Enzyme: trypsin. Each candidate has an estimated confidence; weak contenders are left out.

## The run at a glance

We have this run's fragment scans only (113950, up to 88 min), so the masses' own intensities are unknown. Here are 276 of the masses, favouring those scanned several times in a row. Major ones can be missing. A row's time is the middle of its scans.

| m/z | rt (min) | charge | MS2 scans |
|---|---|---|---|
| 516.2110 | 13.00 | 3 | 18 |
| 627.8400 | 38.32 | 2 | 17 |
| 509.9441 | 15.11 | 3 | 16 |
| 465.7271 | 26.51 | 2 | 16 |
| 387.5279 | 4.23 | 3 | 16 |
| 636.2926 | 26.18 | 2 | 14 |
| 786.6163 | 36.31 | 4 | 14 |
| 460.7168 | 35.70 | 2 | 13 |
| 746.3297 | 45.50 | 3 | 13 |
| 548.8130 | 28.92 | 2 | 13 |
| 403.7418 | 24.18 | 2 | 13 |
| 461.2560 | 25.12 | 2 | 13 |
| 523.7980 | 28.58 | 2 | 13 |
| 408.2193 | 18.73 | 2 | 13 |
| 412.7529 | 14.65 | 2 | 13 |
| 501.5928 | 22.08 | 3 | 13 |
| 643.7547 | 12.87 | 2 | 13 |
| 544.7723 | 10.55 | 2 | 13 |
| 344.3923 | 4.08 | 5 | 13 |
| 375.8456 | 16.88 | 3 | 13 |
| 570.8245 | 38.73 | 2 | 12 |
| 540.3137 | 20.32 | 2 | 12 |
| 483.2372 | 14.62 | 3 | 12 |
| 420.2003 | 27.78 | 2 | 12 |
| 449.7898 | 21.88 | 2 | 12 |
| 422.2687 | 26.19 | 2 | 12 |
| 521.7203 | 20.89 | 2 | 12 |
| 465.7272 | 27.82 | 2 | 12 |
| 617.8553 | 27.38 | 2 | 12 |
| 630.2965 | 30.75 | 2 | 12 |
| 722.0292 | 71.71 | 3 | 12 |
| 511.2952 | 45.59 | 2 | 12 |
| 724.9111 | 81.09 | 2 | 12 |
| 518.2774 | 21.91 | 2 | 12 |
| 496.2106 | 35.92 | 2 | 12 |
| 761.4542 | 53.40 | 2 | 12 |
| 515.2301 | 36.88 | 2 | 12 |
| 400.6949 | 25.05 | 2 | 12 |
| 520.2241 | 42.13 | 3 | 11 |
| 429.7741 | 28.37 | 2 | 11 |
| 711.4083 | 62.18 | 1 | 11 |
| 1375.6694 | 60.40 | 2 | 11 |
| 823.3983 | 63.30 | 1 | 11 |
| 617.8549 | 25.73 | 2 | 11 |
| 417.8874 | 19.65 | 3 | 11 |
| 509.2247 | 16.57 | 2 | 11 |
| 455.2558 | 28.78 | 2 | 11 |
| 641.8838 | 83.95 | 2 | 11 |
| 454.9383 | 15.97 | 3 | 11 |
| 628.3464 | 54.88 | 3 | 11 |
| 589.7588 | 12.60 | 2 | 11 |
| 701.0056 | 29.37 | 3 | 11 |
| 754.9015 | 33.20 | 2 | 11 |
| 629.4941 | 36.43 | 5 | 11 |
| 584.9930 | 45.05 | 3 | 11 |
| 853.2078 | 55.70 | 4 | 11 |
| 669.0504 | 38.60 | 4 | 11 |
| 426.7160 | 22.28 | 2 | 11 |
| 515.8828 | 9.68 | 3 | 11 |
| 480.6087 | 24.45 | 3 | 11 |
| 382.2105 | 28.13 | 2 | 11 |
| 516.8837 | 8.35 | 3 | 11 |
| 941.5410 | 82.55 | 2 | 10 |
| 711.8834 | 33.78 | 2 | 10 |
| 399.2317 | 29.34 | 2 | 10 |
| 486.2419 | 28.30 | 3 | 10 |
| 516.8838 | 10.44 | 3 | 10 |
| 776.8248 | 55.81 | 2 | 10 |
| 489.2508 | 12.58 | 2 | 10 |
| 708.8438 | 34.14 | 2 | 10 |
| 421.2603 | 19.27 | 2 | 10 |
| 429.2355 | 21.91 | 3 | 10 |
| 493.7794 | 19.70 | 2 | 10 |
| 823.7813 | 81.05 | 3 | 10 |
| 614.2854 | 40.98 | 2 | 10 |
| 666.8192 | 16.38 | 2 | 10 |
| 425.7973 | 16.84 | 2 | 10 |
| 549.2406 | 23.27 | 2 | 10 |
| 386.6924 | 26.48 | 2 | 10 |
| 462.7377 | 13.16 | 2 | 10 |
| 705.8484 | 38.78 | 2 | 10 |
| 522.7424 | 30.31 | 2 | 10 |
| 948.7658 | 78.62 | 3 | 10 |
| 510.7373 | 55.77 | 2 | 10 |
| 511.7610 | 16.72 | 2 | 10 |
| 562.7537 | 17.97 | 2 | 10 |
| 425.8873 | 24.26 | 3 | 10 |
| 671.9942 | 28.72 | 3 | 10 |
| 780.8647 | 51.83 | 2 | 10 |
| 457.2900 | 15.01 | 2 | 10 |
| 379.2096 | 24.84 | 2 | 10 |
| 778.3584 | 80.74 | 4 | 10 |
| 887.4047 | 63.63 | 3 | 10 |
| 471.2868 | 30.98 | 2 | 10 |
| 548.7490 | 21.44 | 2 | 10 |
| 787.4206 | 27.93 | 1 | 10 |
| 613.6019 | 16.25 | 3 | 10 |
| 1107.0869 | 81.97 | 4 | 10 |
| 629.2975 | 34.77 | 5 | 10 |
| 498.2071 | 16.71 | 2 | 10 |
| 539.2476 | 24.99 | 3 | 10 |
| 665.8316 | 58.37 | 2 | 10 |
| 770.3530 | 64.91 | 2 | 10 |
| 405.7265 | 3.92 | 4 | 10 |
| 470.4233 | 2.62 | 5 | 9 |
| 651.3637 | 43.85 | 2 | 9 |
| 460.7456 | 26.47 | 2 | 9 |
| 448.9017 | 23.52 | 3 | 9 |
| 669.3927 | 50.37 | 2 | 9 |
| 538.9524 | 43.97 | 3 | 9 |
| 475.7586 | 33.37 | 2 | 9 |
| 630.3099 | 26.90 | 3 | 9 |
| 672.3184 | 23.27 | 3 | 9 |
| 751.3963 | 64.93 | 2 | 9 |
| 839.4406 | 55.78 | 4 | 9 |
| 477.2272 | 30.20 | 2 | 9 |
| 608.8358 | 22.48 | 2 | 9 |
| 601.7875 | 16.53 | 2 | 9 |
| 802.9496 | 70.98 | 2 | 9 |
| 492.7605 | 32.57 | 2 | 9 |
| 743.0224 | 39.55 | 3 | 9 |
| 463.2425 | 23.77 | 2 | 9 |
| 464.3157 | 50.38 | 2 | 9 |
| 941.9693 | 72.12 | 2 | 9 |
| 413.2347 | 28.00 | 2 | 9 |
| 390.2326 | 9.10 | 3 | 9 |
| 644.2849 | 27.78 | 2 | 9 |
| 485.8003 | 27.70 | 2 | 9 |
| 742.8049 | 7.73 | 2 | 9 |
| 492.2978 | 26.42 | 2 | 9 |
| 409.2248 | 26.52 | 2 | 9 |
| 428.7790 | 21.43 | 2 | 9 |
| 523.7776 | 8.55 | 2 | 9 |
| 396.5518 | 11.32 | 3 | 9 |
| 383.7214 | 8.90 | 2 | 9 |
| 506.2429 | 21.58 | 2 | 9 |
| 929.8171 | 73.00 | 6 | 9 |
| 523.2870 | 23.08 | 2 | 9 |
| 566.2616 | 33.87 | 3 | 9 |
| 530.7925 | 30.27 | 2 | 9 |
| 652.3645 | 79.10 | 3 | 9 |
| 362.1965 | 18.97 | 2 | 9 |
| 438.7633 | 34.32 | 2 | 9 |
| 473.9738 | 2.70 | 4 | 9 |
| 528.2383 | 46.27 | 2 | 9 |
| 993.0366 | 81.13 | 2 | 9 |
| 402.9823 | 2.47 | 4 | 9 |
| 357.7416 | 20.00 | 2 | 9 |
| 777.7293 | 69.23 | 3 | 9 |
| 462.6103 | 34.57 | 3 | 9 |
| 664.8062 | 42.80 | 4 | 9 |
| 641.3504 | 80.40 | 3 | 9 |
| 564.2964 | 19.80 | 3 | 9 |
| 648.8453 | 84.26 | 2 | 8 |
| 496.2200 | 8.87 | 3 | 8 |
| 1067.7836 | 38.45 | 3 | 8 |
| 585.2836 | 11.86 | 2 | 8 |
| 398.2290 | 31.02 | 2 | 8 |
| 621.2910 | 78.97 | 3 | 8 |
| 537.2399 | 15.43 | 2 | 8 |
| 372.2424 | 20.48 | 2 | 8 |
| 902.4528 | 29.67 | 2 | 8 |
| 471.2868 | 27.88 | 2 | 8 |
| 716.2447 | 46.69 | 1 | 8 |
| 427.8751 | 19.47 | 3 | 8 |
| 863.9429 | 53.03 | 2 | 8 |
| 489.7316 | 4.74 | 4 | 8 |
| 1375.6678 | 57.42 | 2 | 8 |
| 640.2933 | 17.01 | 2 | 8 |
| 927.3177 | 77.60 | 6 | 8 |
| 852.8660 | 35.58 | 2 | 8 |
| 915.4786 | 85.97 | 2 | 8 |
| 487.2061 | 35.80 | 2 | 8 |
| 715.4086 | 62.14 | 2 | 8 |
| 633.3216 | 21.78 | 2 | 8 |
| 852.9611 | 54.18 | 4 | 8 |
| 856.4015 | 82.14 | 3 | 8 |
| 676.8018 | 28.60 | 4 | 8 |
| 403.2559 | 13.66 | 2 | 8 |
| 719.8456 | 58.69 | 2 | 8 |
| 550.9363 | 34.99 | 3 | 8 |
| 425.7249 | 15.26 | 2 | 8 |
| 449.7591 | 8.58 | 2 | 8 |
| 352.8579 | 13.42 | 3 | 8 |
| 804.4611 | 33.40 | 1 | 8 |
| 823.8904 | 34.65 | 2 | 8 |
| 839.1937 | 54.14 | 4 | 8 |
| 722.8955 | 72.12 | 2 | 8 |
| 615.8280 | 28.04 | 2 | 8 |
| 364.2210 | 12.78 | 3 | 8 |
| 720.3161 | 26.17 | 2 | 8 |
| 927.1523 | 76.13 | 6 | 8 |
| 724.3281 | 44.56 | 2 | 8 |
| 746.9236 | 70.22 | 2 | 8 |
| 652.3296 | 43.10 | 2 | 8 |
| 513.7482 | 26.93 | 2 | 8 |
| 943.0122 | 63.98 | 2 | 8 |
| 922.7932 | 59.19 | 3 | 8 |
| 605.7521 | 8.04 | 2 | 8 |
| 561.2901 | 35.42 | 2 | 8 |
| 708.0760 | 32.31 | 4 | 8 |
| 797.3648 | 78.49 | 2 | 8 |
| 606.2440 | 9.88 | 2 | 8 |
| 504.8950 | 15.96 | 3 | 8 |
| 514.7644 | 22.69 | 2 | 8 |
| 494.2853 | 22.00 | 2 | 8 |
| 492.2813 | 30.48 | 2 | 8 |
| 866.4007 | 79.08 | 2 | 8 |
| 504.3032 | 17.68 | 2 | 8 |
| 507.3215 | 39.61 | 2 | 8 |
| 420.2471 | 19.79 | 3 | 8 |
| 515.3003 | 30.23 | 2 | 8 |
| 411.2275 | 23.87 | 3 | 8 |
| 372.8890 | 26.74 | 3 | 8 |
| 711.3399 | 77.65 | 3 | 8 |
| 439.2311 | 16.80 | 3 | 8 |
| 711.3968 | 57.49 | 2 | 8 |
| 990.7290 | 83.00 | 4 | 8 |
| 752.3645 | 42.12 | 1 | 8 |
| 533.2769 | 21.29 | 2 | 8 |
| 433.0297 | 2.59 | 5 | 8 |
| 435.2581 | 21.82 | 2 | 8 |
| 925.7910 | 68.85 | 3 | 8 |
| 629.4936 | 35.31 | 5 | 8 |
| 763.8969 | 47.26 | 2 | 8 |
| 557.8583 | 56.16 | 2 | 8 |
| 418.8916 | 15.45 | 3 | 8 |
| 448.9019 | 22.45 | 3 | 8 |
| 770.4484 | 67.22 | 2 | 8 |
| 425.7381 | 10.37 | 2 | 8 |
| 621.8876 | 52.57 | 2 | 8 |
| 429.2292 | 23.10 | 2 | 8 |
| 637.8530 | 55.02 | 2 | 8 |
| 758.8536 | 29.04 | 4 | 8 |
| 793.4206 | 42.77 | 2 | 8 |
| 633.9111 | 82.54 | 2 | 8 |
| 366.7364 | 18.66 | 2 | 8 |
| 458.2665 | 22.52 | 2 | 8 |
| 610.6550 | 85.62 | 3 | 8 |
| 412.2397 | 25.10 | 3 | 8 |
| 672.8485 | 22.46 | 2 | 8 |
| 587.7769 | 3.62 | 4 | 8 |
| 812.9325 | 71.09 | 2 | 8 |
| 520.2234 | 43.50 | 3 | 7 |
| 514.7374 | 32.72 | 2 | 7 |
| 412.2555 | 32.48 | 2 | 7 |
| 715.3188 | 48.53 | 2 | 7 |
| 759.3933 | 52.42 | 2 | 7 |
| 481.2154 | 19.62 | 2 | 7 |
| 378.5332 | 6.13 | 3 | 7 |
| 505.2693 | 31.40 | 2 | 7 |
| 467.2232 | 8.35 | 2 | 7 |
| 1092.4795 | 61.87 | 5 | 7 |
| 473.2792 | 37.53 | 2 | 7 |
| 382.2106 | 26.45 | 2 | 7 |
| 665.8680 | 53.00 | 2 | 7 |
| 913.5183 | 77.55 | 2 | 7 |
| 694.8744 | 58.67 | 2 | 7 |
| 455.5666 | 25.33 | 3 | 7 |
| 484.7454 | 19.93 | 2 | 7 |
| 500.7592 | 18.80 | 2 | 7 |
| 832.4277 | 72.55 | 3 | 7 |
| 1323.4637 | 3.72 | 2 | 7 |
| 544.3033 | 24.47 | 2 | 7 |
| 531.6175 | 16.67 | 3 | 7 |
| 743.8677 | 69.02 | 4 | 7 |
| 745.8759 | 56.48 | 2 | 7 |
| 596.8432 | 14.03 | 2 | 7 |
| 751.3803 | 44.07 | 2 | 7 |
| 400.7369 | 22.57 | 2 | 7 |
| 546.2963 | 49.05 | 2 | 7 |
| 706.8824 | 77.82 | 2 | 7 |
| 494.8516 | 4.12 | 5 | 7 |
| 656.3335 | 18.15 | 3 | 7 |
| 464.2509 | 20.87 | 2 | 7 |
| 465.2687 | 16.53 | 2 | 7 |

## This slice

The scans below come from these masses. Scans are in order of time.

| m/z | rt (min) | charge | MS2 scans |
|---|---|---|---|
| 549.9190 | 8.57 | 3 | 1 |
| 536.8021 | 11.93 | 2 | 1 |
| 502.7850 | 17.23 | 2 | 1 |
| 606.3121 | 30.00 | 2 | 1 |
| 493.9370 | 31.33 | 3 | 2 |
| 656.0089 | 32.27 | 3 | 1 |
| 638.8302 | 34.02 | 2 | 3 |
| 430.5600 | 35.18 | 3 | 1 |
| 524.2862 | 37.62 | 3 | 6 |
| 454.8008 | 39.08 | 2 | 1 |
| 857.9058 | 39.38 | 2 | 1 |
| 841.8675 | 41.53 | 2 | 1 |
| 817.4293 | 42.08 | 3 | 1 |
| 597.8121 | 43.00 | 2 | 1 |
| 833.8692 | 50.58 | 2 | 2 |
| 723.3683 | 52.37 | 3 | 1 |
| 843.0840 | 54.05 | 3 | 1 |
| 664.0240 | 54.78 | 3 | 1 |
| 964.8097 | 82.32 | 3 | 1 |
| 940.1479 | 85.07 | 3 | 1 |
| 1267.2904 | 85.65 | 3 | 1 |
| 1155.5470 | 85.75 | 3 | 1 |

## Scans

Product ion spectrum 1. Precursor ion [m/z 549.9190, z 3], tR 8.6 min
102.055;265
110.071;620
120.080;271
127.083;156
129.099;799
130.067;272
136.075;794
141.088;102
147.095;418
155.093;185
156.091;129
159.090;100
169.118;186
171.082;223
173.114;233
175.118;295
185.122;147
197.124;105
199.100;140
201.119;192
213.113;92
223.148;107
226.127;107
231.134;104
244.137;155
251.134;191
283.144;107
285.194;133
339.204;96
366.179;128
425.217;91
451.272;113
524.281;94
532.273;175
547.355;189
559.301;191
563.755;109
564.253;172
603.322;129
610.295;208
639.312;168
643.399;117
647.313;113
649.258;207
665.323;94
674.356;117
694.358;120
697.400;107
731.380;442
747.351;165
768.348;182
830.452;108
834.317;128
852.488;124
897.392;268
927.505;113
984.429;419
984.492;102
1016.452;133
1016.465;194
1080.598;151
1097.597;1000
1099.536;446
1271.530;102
Best match: YFKGNNDDNEYLR
Assignment confidence: low
Peak annotations:
ion	m/z
E immonium	102.055
F immonium	120.080
Y immonium	136.075
y1	175.118
a2	283.144
y3	451.272
b5	610.295
y5	694.358

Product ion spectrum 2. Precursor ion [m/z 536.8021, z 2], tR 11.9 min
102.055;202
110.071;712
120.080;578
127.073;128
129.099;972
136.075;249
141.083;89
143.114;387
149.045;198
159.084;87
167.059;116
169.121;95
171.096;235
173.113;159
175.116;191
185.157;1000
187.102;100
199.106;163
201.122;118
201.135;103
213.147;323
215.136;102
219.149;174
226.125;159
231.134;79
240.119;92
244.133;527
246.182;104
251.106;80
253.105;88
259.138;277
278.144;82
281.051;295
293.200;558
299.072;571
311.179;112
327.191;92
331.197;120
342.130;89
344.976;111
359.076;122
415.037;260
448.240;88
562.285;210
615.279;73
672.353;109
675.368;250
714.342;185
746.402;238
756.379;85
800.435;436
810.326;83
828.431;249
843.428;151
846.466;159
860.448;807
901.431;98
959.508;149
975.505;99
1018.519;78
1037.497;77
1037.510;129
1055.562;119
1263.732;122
Best match: LVNALNSDVK
Assignment confidence: fairly high
Peak annotations:
ion	m/z
y2	246.182
y4	448.240
y5	562.285
y6	675.368
y7	746.402
y8-NH3	843.428
y8	860.448
y9	959.508

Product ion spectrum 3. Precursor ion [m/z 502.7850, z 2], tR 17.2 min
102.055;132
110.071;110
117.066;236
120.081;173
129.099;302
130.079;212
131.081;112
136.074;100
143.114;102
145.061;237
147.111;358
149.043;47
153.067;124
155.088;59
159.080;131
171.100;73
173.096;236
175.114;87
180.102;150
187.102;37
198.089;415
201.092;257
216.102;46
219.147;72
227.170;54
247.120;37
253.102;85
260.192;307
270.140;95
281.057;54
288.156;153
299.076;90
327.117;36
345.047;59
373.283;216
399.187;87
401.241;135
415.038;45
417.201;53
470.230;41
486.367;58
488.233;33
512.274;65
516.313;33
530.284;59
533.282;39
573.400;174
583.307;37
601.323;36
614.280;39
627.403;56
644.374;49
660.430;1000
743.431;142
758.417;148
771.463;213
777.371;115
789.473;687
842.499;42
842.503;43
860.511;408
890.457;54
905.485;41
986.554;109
Best match: GSAESSILLK
Assignment confidence: high
Peak annotations:
ion	m/z
E immonium	102.055
a2	117.066
b2	145.061
y1	147.111
b3-H2O	198.089
b3	216.102
y2	260.192
internal SSI	288.156
y3	373.283
internal SSIL	401.241
internal ESSI	417.201
y4	486.367
y5	573.400
b7-H2O	614.280
y6	660.430
y7-H2O	771.463
y7	789.473
y8-H2O	842.499
y8	860.511

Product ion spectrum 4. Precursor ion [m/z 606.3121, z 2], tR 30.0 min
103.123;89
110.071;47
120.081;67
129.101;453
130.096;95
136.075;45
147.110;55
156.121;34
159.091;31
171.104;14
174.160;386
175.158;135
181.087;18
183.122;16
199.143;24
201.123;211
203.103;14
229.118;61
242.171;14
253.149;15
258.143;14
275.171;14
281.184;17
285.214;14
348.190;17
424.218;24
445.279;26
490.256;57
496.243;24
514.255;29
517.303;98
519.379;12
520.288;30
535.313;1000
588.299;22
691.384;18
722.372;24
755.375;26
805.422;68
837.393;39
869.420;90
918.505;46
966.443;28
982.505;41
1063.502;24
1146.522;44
Best match: DIINM(+15.99)YGLQK selected as M+1
Assignment confidence: fairly high
Peak annotations:
ion	m/z
y1-H2O	129.101
Y immonium	136.075
a2	201.123
b2	229.118
y2-NH3	258.143
y2	275.171
y4	445.279
y6	755.375
y7-CH4SO	805.422
y7	869.420
y8-CH4SO	918.505
y8	982.505

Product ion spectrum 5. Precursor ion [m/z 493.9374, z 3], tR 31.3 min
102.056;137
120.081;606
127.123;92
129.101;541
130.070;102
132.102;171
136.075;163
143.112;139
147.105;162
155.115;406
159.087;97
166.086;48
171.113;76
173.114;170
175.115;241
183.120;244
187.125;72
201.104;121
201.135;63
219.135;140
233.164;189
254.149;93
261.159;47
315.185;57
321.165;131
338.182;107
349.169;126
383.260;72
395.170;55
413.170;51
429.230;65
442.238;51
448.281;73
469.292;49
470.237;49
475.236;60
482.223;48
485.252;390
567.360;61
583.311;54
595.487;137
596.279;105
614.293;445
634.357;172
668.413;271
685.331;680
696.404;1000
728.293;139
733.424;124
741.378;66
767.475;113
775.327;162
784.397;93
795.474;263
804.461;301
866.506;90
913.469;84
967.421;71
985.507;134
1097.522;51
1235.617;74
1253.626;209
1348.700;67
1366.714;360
Best match: IIRPSEVAEFYR
Assignment confidence: high
Peak annotations:
ion	m/z
E immonium	102.056
F immonium	120.081
Y immonium	136.075
internal VA	171.113
y2	338.182
internal RPSE	470.237
y3	485.252
b5	567.360
y4-H2O	596.279
y4	614.293
a6	668.413
y5	685.331
b6	696.404
a7	767.475
y6	784.397
b7	795.474
b8	866.506
y9	1097.522
y10-H2O	1235.617
y10	1253.626
y11-H2O	1348.700
y11	1366.714

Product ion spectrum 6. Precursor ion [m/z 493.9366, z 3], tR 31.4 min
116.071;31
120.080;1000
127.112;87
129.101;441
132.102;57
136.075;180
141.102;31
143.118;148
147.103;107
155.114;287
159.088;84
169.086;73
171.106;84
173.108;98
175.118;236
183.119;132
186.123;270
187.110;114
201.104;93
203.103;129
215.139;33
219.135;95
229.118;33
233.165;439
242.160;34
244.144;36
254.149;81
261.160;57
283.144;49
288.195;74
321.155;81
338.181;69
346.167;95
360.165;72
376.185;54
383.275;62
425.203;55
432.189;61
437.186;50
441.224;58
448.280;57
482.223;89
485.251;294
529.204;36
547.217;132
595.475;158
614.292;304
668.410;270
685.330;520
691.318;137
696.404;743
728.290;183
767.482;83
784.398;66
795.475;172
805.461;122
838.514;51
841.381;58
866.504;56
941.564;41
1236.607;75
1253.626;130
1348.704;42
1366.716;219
Same precursor as scan 5 and at about the same time. Shared peaks include that scan's b8, y2, y3, y4, y5, y6, y10 and y11.
Best match: IIRPSEVAEFYR
Assignment confidence: high
Peak annotations:
ion	m/z
F immonium	120.080
Y immonium	136.075
y1	175.118
internal EV	229.118
y2-NH3	321.155
y2	338.181
b3	383.275
y3	485.251
y4	614.292
a6	668.410
y5	685.330
b6	696.404
a7	767.482
y6	784.398
b7	795.475
a8	838.514
b8	866.504
y10-NH3	1236.607
y10	1253.626
y11-H2O	1348.704
y11	1366.716

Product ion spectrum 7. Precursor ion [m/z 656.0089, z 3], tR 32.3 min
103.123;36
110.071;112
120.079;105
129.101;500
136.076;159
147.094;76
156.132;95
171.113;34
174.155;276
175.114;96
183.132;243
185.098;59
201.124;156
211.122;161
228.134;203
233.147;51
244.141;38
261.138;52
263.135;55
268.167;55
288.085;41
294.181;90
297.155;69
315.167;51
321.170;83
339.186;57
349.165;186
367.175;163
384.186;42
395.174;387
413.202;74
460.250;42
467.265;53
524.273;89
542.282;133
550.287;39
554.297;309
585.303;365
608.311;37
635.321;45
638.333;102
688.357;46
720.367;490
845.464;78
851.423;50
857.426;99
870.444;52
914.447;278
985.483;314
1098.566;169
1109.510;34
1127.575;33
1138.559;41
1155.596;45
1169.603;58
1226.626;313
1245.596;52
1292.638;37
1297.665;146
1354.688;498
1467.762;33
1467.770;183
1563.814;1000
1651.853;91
Best match: LNSSPLGAGALAGHPYGIDR
Assignment confidence: high
Peak annotations:
ion	m/z
H immonium	110.071
Y immonium	136.076
internal LG	171.113
b2	228.134
internal PLG	268.167
b3-H2O	297.155
b3	315.167
b4-H2O	384.186
y4	460.250
internal PLGAGA	467.265
y11++	585.303
y6	720.367
b10-NH3	851.423
y7	857.426
y8	914.447
y9	985.483
y10	1098.566
y11	1169.603
y12	1226.626
y13	1297.665
y14	1354.688
y15	1467.770
y17	1651.853

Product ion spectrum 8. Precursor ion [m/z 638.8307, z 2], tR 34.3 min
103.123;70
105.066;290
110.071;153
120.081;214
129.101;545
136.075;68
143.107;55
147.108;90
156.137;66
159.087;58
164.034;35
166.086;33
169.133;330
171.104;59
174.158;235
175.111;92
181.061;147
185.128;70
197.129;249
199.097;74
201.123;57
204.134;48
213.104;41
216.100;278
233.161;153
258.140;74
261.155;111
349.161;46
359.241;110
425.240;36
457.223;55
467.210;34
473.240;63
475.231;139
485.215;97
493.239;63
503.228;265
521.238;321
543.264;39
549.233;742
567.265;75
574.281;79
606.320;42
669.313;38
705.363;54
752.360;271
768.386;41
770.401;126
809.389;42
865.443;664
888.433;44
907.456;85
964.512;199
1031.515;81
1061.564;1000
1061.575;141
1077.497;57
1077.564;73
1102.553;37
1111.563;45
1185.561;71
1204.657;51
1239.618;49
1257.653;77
Best match: unassigned

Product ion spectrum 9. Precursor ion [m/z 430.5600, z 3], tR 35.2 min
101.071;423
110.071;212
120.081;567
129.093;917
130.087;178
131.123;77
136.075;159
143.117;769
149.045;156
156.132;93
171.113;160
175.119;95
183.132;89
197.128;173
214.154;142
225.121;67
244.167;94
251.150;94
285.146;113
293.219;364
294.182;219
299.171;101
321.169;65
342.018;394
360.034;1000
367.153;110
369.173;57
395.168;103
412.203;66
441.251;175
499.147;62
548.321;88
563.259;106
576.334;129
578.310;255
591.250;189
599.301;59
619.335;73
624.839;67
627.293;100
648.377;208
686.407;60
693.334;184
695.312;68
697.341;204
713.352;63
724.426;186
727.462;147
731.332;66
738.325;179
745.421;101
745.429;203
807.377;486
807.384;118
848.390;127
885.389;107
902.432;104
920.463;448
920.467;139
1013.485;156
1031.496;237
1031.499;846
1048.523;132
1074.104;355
Best match: AGIQLNDHFFK
Assignment confidence: high
Peak annotations:
ion	m/z
a2	101.071
H immonium	110.071
F immonium	120.081
y1-NH3	130.087
a3	214.154
y2	294.182
internal GIQ	299.171
y3	441.251
y4	578.310
y5	693.334
y6	807.377
y7	920.463
y8-NH3	1031.496
y8	1048.523

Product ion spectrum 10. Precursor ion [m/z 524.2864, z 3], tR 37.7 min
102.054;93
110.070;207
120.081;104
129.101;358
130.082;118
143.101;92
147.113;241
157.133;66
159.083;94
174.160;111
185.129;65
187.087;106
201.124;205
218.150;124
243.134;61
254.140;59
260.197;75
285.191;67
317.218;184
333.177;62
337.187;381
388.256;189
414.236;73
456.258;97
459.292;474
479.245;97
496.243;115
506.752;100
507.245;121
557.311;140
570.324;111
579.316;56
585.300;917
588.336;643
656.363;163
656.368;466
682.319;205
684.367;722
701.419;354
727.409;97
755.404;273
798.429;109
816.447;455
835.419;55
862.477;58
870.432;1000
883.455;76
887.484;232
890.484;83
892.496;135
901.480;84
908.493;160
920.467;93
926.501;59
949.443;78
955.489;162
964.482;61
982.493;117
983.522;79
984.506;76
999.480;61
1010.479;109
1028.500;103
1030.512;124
Best match: AIRDEVADLEAAGIK
Assignment confidence: high
Peak annotations:
ion	m/z
E immonium	102.054
y1-H2O	129.101
y1	147.113
a2	157.133
b2	185.129
internal LE	243.134
y2	260.197
y3	317.218
y4	388.256
b4	456.258
y5	459.292
y6-H2O	570.324
b5	585.300
y6	588.336
a6	656.368
b6	684.367
y7	701.419
a7	727.409
b7	755.404
y8-H2O	798.429
y8	816.447
b8	870.432
y9	887.484
b9	983.522

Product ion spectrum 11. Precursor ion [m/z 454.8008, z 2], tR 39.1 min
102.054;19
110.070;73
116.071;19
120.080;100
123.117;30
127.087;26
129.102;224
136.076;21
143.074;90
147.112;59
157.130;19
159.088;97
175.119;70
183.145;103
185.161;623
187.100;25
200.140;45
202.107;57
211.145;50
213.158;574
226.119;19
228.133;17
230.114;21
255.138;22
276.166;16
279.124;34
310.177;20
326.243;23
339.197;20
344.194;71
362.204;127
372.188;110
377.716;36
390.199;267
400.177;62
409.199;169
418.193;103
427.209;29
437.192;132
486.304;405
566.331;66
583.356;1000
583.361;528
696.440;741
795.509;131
Best match: IVLPPLTR
Assignment confidence: high
Peak annotations:
ion	m/z
y1	175.119
internal LP	211.145
b2	213.158
y2	276.166
b3	326.243
y4	486.304
y5-NH3	566.331
y5	583.356
y6	696.440
y7	795.509

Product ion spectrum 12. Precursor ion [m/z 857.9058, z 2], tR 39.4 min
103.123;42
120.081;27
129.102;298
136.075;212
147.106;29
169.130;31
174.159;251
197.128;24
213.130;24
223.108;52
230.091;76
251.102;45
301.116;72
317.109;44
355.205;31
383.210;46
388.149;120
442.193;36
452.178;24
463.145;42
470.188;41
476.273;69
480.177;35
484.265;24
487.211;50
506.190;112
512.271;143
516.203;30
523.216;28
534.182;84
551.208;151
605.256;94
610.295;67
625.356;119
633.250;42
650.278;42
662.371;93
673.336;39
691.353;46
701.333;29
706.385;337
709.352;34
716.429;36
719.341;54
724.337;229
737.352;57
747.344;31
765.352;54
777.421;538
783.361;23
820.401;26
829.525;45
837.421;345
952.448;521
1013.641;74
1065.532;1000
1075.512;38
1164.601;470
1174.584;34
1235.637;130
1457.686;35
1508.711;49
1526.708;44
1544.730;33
Best match: YSDNAVLDINSSNFR
Assignment confidence: high
Peak annotations:
ion	m/z
F immonium	120.081
Y immonium	136.075
a2	223.108
b2	251.102
internal DNA	301.116
internal SDN	317.109
internal SDNA	388.149
a4	452.178
b4-NH3	463.145
b4	480.177
a5	523.216
b5-NH3	534.182
b5	551.208
y5	610.295
b6-NH3	633.250
b6	650.278
y6	724.337
y7-NH3	820.401
y7	837.421
y8	952.448
y9	1065.532
y10	1164.601
y11	1235.637

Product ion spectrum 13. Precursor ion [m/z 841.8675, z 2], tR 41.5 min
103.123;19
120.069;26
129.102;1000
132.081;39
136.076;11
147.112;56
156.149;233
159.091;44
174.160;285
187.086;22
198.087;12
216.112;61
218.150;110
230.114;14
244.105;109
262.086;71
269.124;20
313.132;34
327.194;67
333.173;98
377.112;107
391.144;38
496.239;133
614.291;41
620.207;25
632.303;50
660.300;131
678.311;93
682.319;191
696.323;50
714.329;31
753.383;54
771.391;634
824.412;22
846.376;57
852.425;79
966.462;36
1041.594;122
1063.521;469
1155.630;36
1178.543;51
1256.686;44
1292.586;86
Best match: GWM(+15.99)NDPNGLWYDAK
Assignment confidence: high
Peak annotations:
ion	m/z
y1-H2O	129.102
Y immonium	136.076
y1	147.112
W immonium	159.091
a2	216.112
y2	218.150
b2	244.105
internal PNG	269.124
y3	333.173
internal M(+15.99)ND	377.112
b3	391.144
y4	496.239
b5	620.207
y5	682.319
y7	852.425
y8	966.462
y9	1063.521
y10	1178.543
y11	1292.586

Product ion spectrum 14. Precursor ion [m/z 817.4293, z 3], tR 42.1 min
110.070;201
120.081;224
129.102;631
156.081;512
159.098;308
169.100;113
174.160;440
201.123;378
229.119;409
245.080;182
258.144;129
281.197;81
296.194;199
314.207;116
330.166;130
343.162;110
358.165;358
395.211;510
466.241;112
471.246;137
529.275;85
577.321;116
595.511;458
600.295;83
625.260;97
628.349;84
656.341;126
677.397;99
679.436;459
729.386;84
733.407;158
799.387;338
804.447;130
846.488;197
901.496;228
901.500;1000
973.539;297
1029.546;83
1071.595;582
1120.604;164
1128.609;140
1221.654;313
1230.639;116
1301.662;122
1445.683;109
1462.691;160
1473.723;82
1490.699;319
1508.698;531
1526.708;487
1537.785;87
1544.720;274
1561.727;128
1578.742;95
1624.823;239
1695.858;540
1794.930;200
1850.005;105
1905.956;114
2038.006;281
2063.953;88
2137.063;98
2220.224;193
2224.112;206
Best match: LLSVDQVASANSGHPGAPLGLAPAAH
Assignment confidence: fairly high
Peak annotations:
ion	m/z
H immonium	110.070
internal VAS	258.144
b3-H2O	296.194
b3	314.207
internal VDQ	343.162
y5	466.241
y9	846.488
y12	1071.595
y17	1537.785
y18	1624.823
y19	1695.858
y20	1794.930
y21-NH3	1905.956
y22	2038.006
y23	2137.063
y24	2224.112

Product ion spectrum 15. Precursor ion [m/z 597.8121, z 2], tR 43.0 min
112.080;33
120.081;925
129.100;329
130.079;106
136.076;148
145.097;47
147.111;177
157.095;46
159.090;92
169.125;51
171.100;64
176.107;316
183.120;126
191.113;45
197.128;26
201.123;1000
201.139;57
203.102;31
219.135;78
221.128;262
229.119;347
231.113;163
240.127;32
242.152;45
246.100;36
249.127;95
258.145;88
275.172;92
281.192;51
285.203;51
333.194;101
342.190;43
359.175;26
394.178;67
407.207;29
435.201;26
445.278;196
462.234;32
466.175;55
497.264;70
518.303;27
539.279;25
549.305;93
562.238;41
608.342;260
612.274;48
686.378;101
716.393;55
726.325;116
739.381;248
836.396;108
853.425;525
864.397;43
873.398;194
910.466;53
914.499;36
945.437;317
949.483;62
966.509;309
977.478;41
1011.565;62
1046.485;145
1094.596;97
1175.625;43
Best match: DIINMYGLQK
Assignment confidence: high
Peak annotations:
ion	m/z
Y immonium	136.076
y1	147.111
a2	201.123
b2	229.119
internal LQ	242.152
y2-NH3	258.145
y2	275.172
internal INM	359.175
y4	445.278
internal YGLQ	462.234
internal NMYG	466.175
y5	608.342
y6	739.381
y7-NH3	836.396
y7	853.425
y8-NH3	949.483
y8	966.509

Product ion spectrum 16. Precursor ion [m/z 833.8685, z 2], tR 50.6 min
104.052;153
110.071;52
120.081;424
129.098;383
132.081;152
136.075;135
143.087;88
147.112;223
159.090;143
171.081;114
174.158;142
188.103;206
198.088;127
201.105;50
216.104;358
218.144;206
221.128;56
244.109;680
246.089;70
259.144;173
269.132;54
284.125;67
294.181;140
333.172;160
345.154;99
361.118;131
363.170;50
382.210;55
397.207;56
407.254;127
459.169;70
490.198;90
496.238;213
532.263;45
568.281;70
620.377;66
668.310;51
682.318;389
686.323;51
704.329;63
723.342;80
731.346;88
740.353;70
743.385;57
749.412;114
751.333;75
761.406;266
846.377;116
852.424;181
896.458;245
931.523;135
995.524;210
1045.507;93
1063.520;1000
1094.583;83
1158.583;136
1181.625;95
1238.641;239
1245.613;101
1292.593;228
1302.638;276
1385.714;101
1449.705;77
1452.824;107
Relative to scan 13, the neutral mass is about 16.00 Da lighter. Shared peaks include that scan's b2, y1, y3, y4, y5, y7, y9 and y11.
Best match: GWMNDPNGLWYDAK
Assignment confidence: high
Peak annotations:
ion	m/z
M immonium	104.052
Y immonium	136.075
y1	147.112
W immonium	159.090
b2	244.109
y3	333.172
internal MND	361.118
internal PNGL	382.210
y4	496.238
y9++	532.263
y5	682.318
internal PNGLWY	731.346
y7	852.424
y9-H2O	1045.507
y9	1063.520
y11	1292.593

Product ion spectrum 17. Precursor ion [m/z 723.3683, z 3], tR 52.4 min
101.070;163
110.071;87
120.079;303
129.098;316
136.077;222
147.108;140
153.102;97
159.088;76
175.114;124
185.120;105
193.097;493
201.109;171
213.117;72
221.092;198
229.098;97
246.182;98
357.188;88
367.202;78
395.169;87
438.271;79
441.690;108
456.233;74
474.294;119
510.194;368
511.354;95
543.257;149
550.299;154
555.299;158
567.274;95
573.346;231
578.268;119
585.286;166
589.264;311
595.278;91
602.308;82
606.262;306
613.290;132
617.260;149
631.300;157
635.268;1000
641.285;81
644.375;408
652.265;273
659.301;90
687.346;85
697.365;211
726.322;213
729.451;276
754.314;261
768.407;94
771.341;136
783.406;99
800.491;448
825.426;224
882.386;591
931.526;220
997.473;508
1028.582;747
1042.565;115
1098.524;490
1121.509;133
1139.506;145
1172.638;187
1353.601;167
Best match: ADAHDPFQIGSPMAGVVVEVK selected as M+1
Assignment confidence: high
Peak annotations:
ion	m/z
Q immonium	101.070
H immonium	110.071
F immonium	120.079
y2	246.182
b4	395.169
b8++	441.690
y4	474.294
b5	510.194
internal PMAGVV	555.299
a7	726.322
y7	729.451
b7	754.314
y8	800.491
b8	882.386
y9	931.526
y10	1028.582
b11-H2O	1121.509
b11	1139.506
y12	1172.638

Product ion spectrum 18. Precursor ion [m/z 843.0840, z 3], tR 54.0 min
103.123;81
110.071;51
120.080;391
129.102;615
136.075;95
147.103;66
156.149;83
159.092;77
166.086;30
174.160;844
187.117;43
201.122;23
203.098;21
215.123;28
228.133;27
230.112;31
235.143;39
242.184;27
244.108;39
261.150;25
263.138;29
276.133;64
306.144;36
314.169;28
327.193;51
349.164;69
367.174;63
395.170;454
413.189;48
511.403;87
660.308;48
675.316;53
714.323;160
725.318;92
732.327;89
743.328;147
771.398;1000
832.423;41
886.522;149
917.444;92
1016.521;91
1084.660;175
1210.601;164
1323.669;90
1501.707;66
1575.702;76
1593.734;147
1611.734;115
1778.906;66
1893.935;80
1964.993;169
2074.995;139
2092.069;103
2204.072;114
Best match: SAFQQADVQDIIGHVELSEHFR selected as M+1
Assignment confidence: fairly high
Peak annotations:
ion	m/z
H immonium	110.071
F immonium	120.080
b3	306.144
y5	675.316
y7	917.444
y8	1016.521
y10	1210.601
y11	1323.669
y15	1778.906
y16	1893.935
y17	1964.993
y18-H2O	2074.995
y19-NH3	2204.072

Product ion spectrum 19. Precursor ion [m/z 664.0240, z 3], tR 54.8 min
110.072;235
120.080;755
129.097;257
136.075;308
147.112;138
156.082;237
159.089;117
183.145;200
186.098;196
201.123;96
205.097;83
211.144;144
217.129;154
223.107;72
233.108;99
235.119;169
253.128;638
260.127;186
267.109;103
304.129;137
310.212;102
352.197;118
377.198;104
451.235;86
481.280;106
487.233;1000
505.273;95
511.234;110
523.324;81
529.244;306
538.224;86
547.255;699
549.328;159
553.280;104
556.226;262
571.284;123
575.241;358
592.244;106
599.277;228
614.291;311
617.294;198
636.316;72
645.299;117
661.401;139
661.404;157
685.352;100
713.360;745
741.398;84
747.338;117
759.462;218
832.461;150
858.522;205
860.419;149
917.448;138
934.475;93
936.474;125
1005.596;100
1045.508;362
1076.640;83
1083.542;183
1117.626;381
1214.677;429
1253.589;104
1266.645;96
Best match: HEIAYVFGQIGNPIVVPH
Assignment confidence: high
Peak annotations:
ion	m/z
H immonium	110.072
F immonium	120.080
Y immonium	136.075
y2-H2O	235.119
y2	253.128
b2	267.109
internal PIV	310.212
y3	352.197
b4	451.235
b10-NH3++	571.284
b5	614.291
y6	661.404
b6	713.360
y8	832.461
b7	860.419
b8	917.448
b9	1045.508

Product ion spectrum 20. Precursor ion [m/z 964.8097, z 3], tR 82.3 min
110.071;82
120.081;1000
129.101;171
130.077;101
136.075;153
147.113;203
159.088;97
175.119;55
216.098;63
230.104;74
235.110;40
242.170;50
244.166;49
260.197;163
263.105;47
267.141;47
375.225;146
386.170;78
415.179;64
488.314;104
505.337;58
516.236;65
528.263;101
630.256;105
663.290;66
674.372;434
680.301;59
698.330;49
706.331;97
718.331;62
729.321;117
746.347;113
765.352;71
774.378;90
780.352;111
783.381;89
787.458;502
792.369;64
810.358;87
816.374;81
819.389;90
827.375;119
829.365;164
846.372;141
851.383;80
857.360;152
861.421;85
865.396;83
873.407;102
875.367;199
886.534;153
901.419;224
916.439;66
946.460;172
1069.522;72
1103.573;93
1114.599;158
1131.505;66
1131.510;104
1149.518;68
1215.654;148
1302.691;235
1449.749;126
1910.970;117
Best match: FDNGNVVSTNTFFFSTNNVIGEIDIK
Assignment confidence: high
Peak annotations:
ion	m/z
F immonium	120.081
y1-H2O	129.101
y1	147.113
internal TN	216.098
a2	235.110
y2	260.197
b2	263.105
y3	375.225
y4	488.314
b6-NH3	630.256
y6	674.372
b7-NH3	729.321
b7	746.347
y7	787.458
y8	886.534
y10	1114.599
b11-H2O	1131.505
b11	1149.518
y11	1215.654
y12	1302.691
y13	1449.749

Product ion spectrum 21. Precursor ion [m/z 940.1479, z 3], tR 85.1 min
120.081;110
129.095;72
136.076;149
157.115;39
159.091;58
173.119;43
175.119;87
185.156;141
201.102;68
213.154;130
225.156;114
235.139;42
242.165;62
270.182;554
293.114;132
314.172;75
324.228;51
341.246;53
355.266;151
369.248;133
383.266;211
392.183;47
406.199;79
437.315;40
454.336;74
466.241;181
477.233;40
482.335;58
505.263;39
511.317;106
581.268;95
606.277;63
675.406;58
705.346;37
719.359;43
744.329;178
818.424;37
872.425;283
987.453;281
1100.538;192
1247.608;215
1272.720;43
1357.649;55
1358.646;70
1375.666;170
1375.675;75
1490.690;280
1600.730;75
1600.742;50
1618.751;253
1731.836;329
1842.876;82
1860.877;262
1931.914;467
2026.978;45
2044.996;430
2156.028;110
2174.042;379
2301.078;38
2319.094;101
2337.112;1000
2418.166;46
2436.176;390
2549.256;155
Best match: LGVLVYELAELQDQFIDKYDQYR
Assignment confidence: high
Peak annotations:
ion	m/z
F immonium	120.081
Y immonium	136.076
y1	175.119
b3	270.182
internal YE	293.114
internal ELA	314.172
internal GVLV	369.248
b4	383.266
internal VYE	392.183
internal YEL	406.199
a5	454.336
y3	466.241
internal YELA	477.233
b5	482.335
internal LVYE	505.263
y4	581.268
y5	744.329
y6	872.425
y7	987.453
y8	1100.538
y9	1247.608
y10-H2O	1357.649
y10-NH3	1358.646
y10	1375.666
y11	1490.690
y12-H2O	1600.742
y12	1618.751
y13	1731.836
y14-H2O	1842.876
y14	1860.877
y15	1931.914
y16-H2O	2026.978
y16	2044.996
y17-H2O	2156.028
y17	2174.042
y18-H2O	2319.094
y18	2337.112
y19-H2O	2418.166
y19	2436.176
y20	2549.256

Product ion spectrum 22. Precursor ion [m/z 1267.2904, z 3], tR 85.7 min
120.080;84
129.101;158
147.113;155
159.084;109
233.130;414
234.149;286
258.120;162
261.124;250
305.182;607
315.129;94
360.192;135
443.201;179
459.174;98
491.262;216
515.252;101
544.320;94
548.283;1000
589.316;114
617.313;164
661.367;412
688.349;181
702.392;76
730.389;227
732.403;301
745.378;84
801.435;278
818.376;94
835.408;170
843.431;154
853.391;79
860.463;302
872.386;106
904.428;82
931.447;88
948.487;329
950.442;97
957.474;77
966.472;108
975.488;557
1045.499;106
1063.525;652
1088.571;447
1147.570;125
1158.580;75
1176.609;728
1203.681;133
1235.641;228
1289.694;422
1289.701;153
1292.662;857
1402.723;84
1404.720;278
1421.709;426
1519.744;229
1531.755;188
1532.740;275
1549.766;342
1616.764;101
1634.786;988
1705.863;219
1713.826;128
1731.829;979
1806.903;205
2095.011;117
Best match: IPIGYWAFDLLDDDPYVTGVQEGFLDQAIGWASK
Assignment confidence: high
Peak annotations:
ion	m/z
F immonium	120.080
y1-H2O	129.101
y1	147.113
internal PY-CO	233.130
y2	234.149
internal PY	261.124
y3	305.182
internal QEG	315.129
internal PYV	360.192
internal LDDD	459.174
y4	491.262
b5	544.320
y5	548.283
internal PIGYW	617.313
y6	661.367
internal PIGYWA	688.349
b6	730.389
y7	732.403
b7	801.435
y8-NH3	843.431
y8	860.463
y9-H2O	957.474
y9	975.488
b9	1063.525
y10	1088.571
b10	1176.609
y11	1235.641
b11	1289.694
y12	1292.662
b12	1404.720
y13	1421.709
b13	1519.744
y14-H2O	1531.755
y14-NH3	1532.740
y14	1549.766
b14-H2O	1616.764
b14	1634.786
y16	1705.863
b15-H2O	1713.826
b15	1731.829
y17	1806.903
b18	2095.011

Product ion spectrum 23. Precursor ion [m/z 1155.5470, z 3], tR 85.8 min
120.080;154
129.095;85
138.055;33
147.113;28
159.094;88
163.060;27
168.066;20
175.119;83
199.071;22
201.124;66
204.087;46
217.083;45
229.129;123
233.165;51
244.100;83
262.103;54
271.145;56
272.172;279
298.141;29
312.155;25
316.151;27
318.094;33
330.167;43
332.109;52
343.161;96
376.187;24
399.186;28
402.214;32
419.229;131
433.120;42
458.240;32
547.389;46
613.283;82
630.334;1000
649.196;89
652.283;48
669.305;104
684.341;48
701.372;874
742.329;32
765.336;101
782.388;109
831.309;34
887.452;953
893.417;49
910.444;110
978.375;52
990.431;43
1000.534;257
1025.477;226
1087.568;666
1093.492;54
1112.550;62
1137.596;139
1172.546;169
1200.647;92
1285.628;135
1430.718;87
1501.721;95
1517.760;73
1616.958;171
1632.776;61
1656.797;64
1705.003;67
Best match: FLFNM(+15.99)IQDFLTDLSEDSDDISIWAPNPFR selected as M+2
Assignment confidence: high
Peak annotations:
ion	m/z
F immonium	120.080
W immonium	159.094
y1	175.119
internal TD-H2O	199.071
internal LS	201.124
internal TD	217.083
a2	233.165
internal DLS-H2O	298.141
internal LTD-H2O	312.155
internal DLS	316.151
internal DSD	318.094
internal LTD	330.167
internal SED	332.109
internal DFL	376.187
y3-NH3	402.214
internal DSDD	433.120
internal SIWA	458.240
y5	630.334
b5-NH3	652.283
b5	669.305
y6-NH3	684.341
y6	701.372
b6	782.388
y7	887.452
b7-NH3	893.417
b7	910.444
y8	1000.534
b8	1025.477
y9	1087.568
b9	1172.546
y10	1200.647
b10	1285.628
y12	1430.718
y14	1632.776

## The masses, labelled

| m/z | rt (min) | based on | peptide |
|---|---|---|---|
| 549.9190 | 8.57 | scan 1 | YFKGNNDDNEYLR (only a guess) |
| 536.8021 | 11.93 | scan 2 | LVNALNSDVK |
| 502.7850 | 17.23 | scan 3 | GSAESSILLK |
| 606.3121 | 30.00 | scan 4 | DIINM(+15.99)YGLQK selected as M+1 |
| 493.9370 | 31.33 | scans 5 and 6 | IIRPSEVAEFYR |
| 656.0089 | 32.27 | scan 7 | LNSSPLGAGALAGHPYGIDR |
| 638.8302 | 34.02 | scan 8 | not assigned |
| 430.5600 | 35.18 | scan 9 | AGIQLNDHFFK |
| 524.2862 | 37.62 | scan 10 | AIRDEVADLEAAGIK |
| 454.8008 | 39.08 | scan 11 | IVLPPLTR |
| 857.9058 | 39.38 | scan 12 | YSDNAVLDINSSNFR |
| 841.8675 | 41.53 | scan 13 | GWM(+15.99)NDPNGLWYDAK |
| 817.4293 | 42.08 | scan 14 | LLSVDQVASANSGHPGAPLGLAPAAH |
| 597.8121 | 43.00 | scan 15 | DIINMYGLQK |
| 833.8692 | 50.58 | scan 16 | GWMNDPNGLWYDAK |
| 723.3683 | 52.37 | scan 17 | ADAHDPFQIGSPMAGVVVEVK selected as M+1 |
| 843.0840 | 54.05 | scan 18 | SAFQQADVQDIIGHVELSEHFR selected as M+1 |
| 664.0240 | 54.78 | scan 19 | HEIAYVFGQIGNPIVVPH |
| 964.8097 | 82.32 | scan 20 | FDNGNVVSTNTFFFSTNNVIGEIDIK |
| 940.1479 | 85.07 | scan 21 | LGVLVYELAELQDQFIDKYDQYR |
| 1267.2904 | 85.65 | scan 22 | IPIGYWAFDLLDDDPYVTGVQEGFLDQAIGWASK |
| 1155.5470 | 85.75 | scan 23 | FLFNM(+15.99)IQDFLTDLSEDSDDISIWAPNPFR selected as M+2 |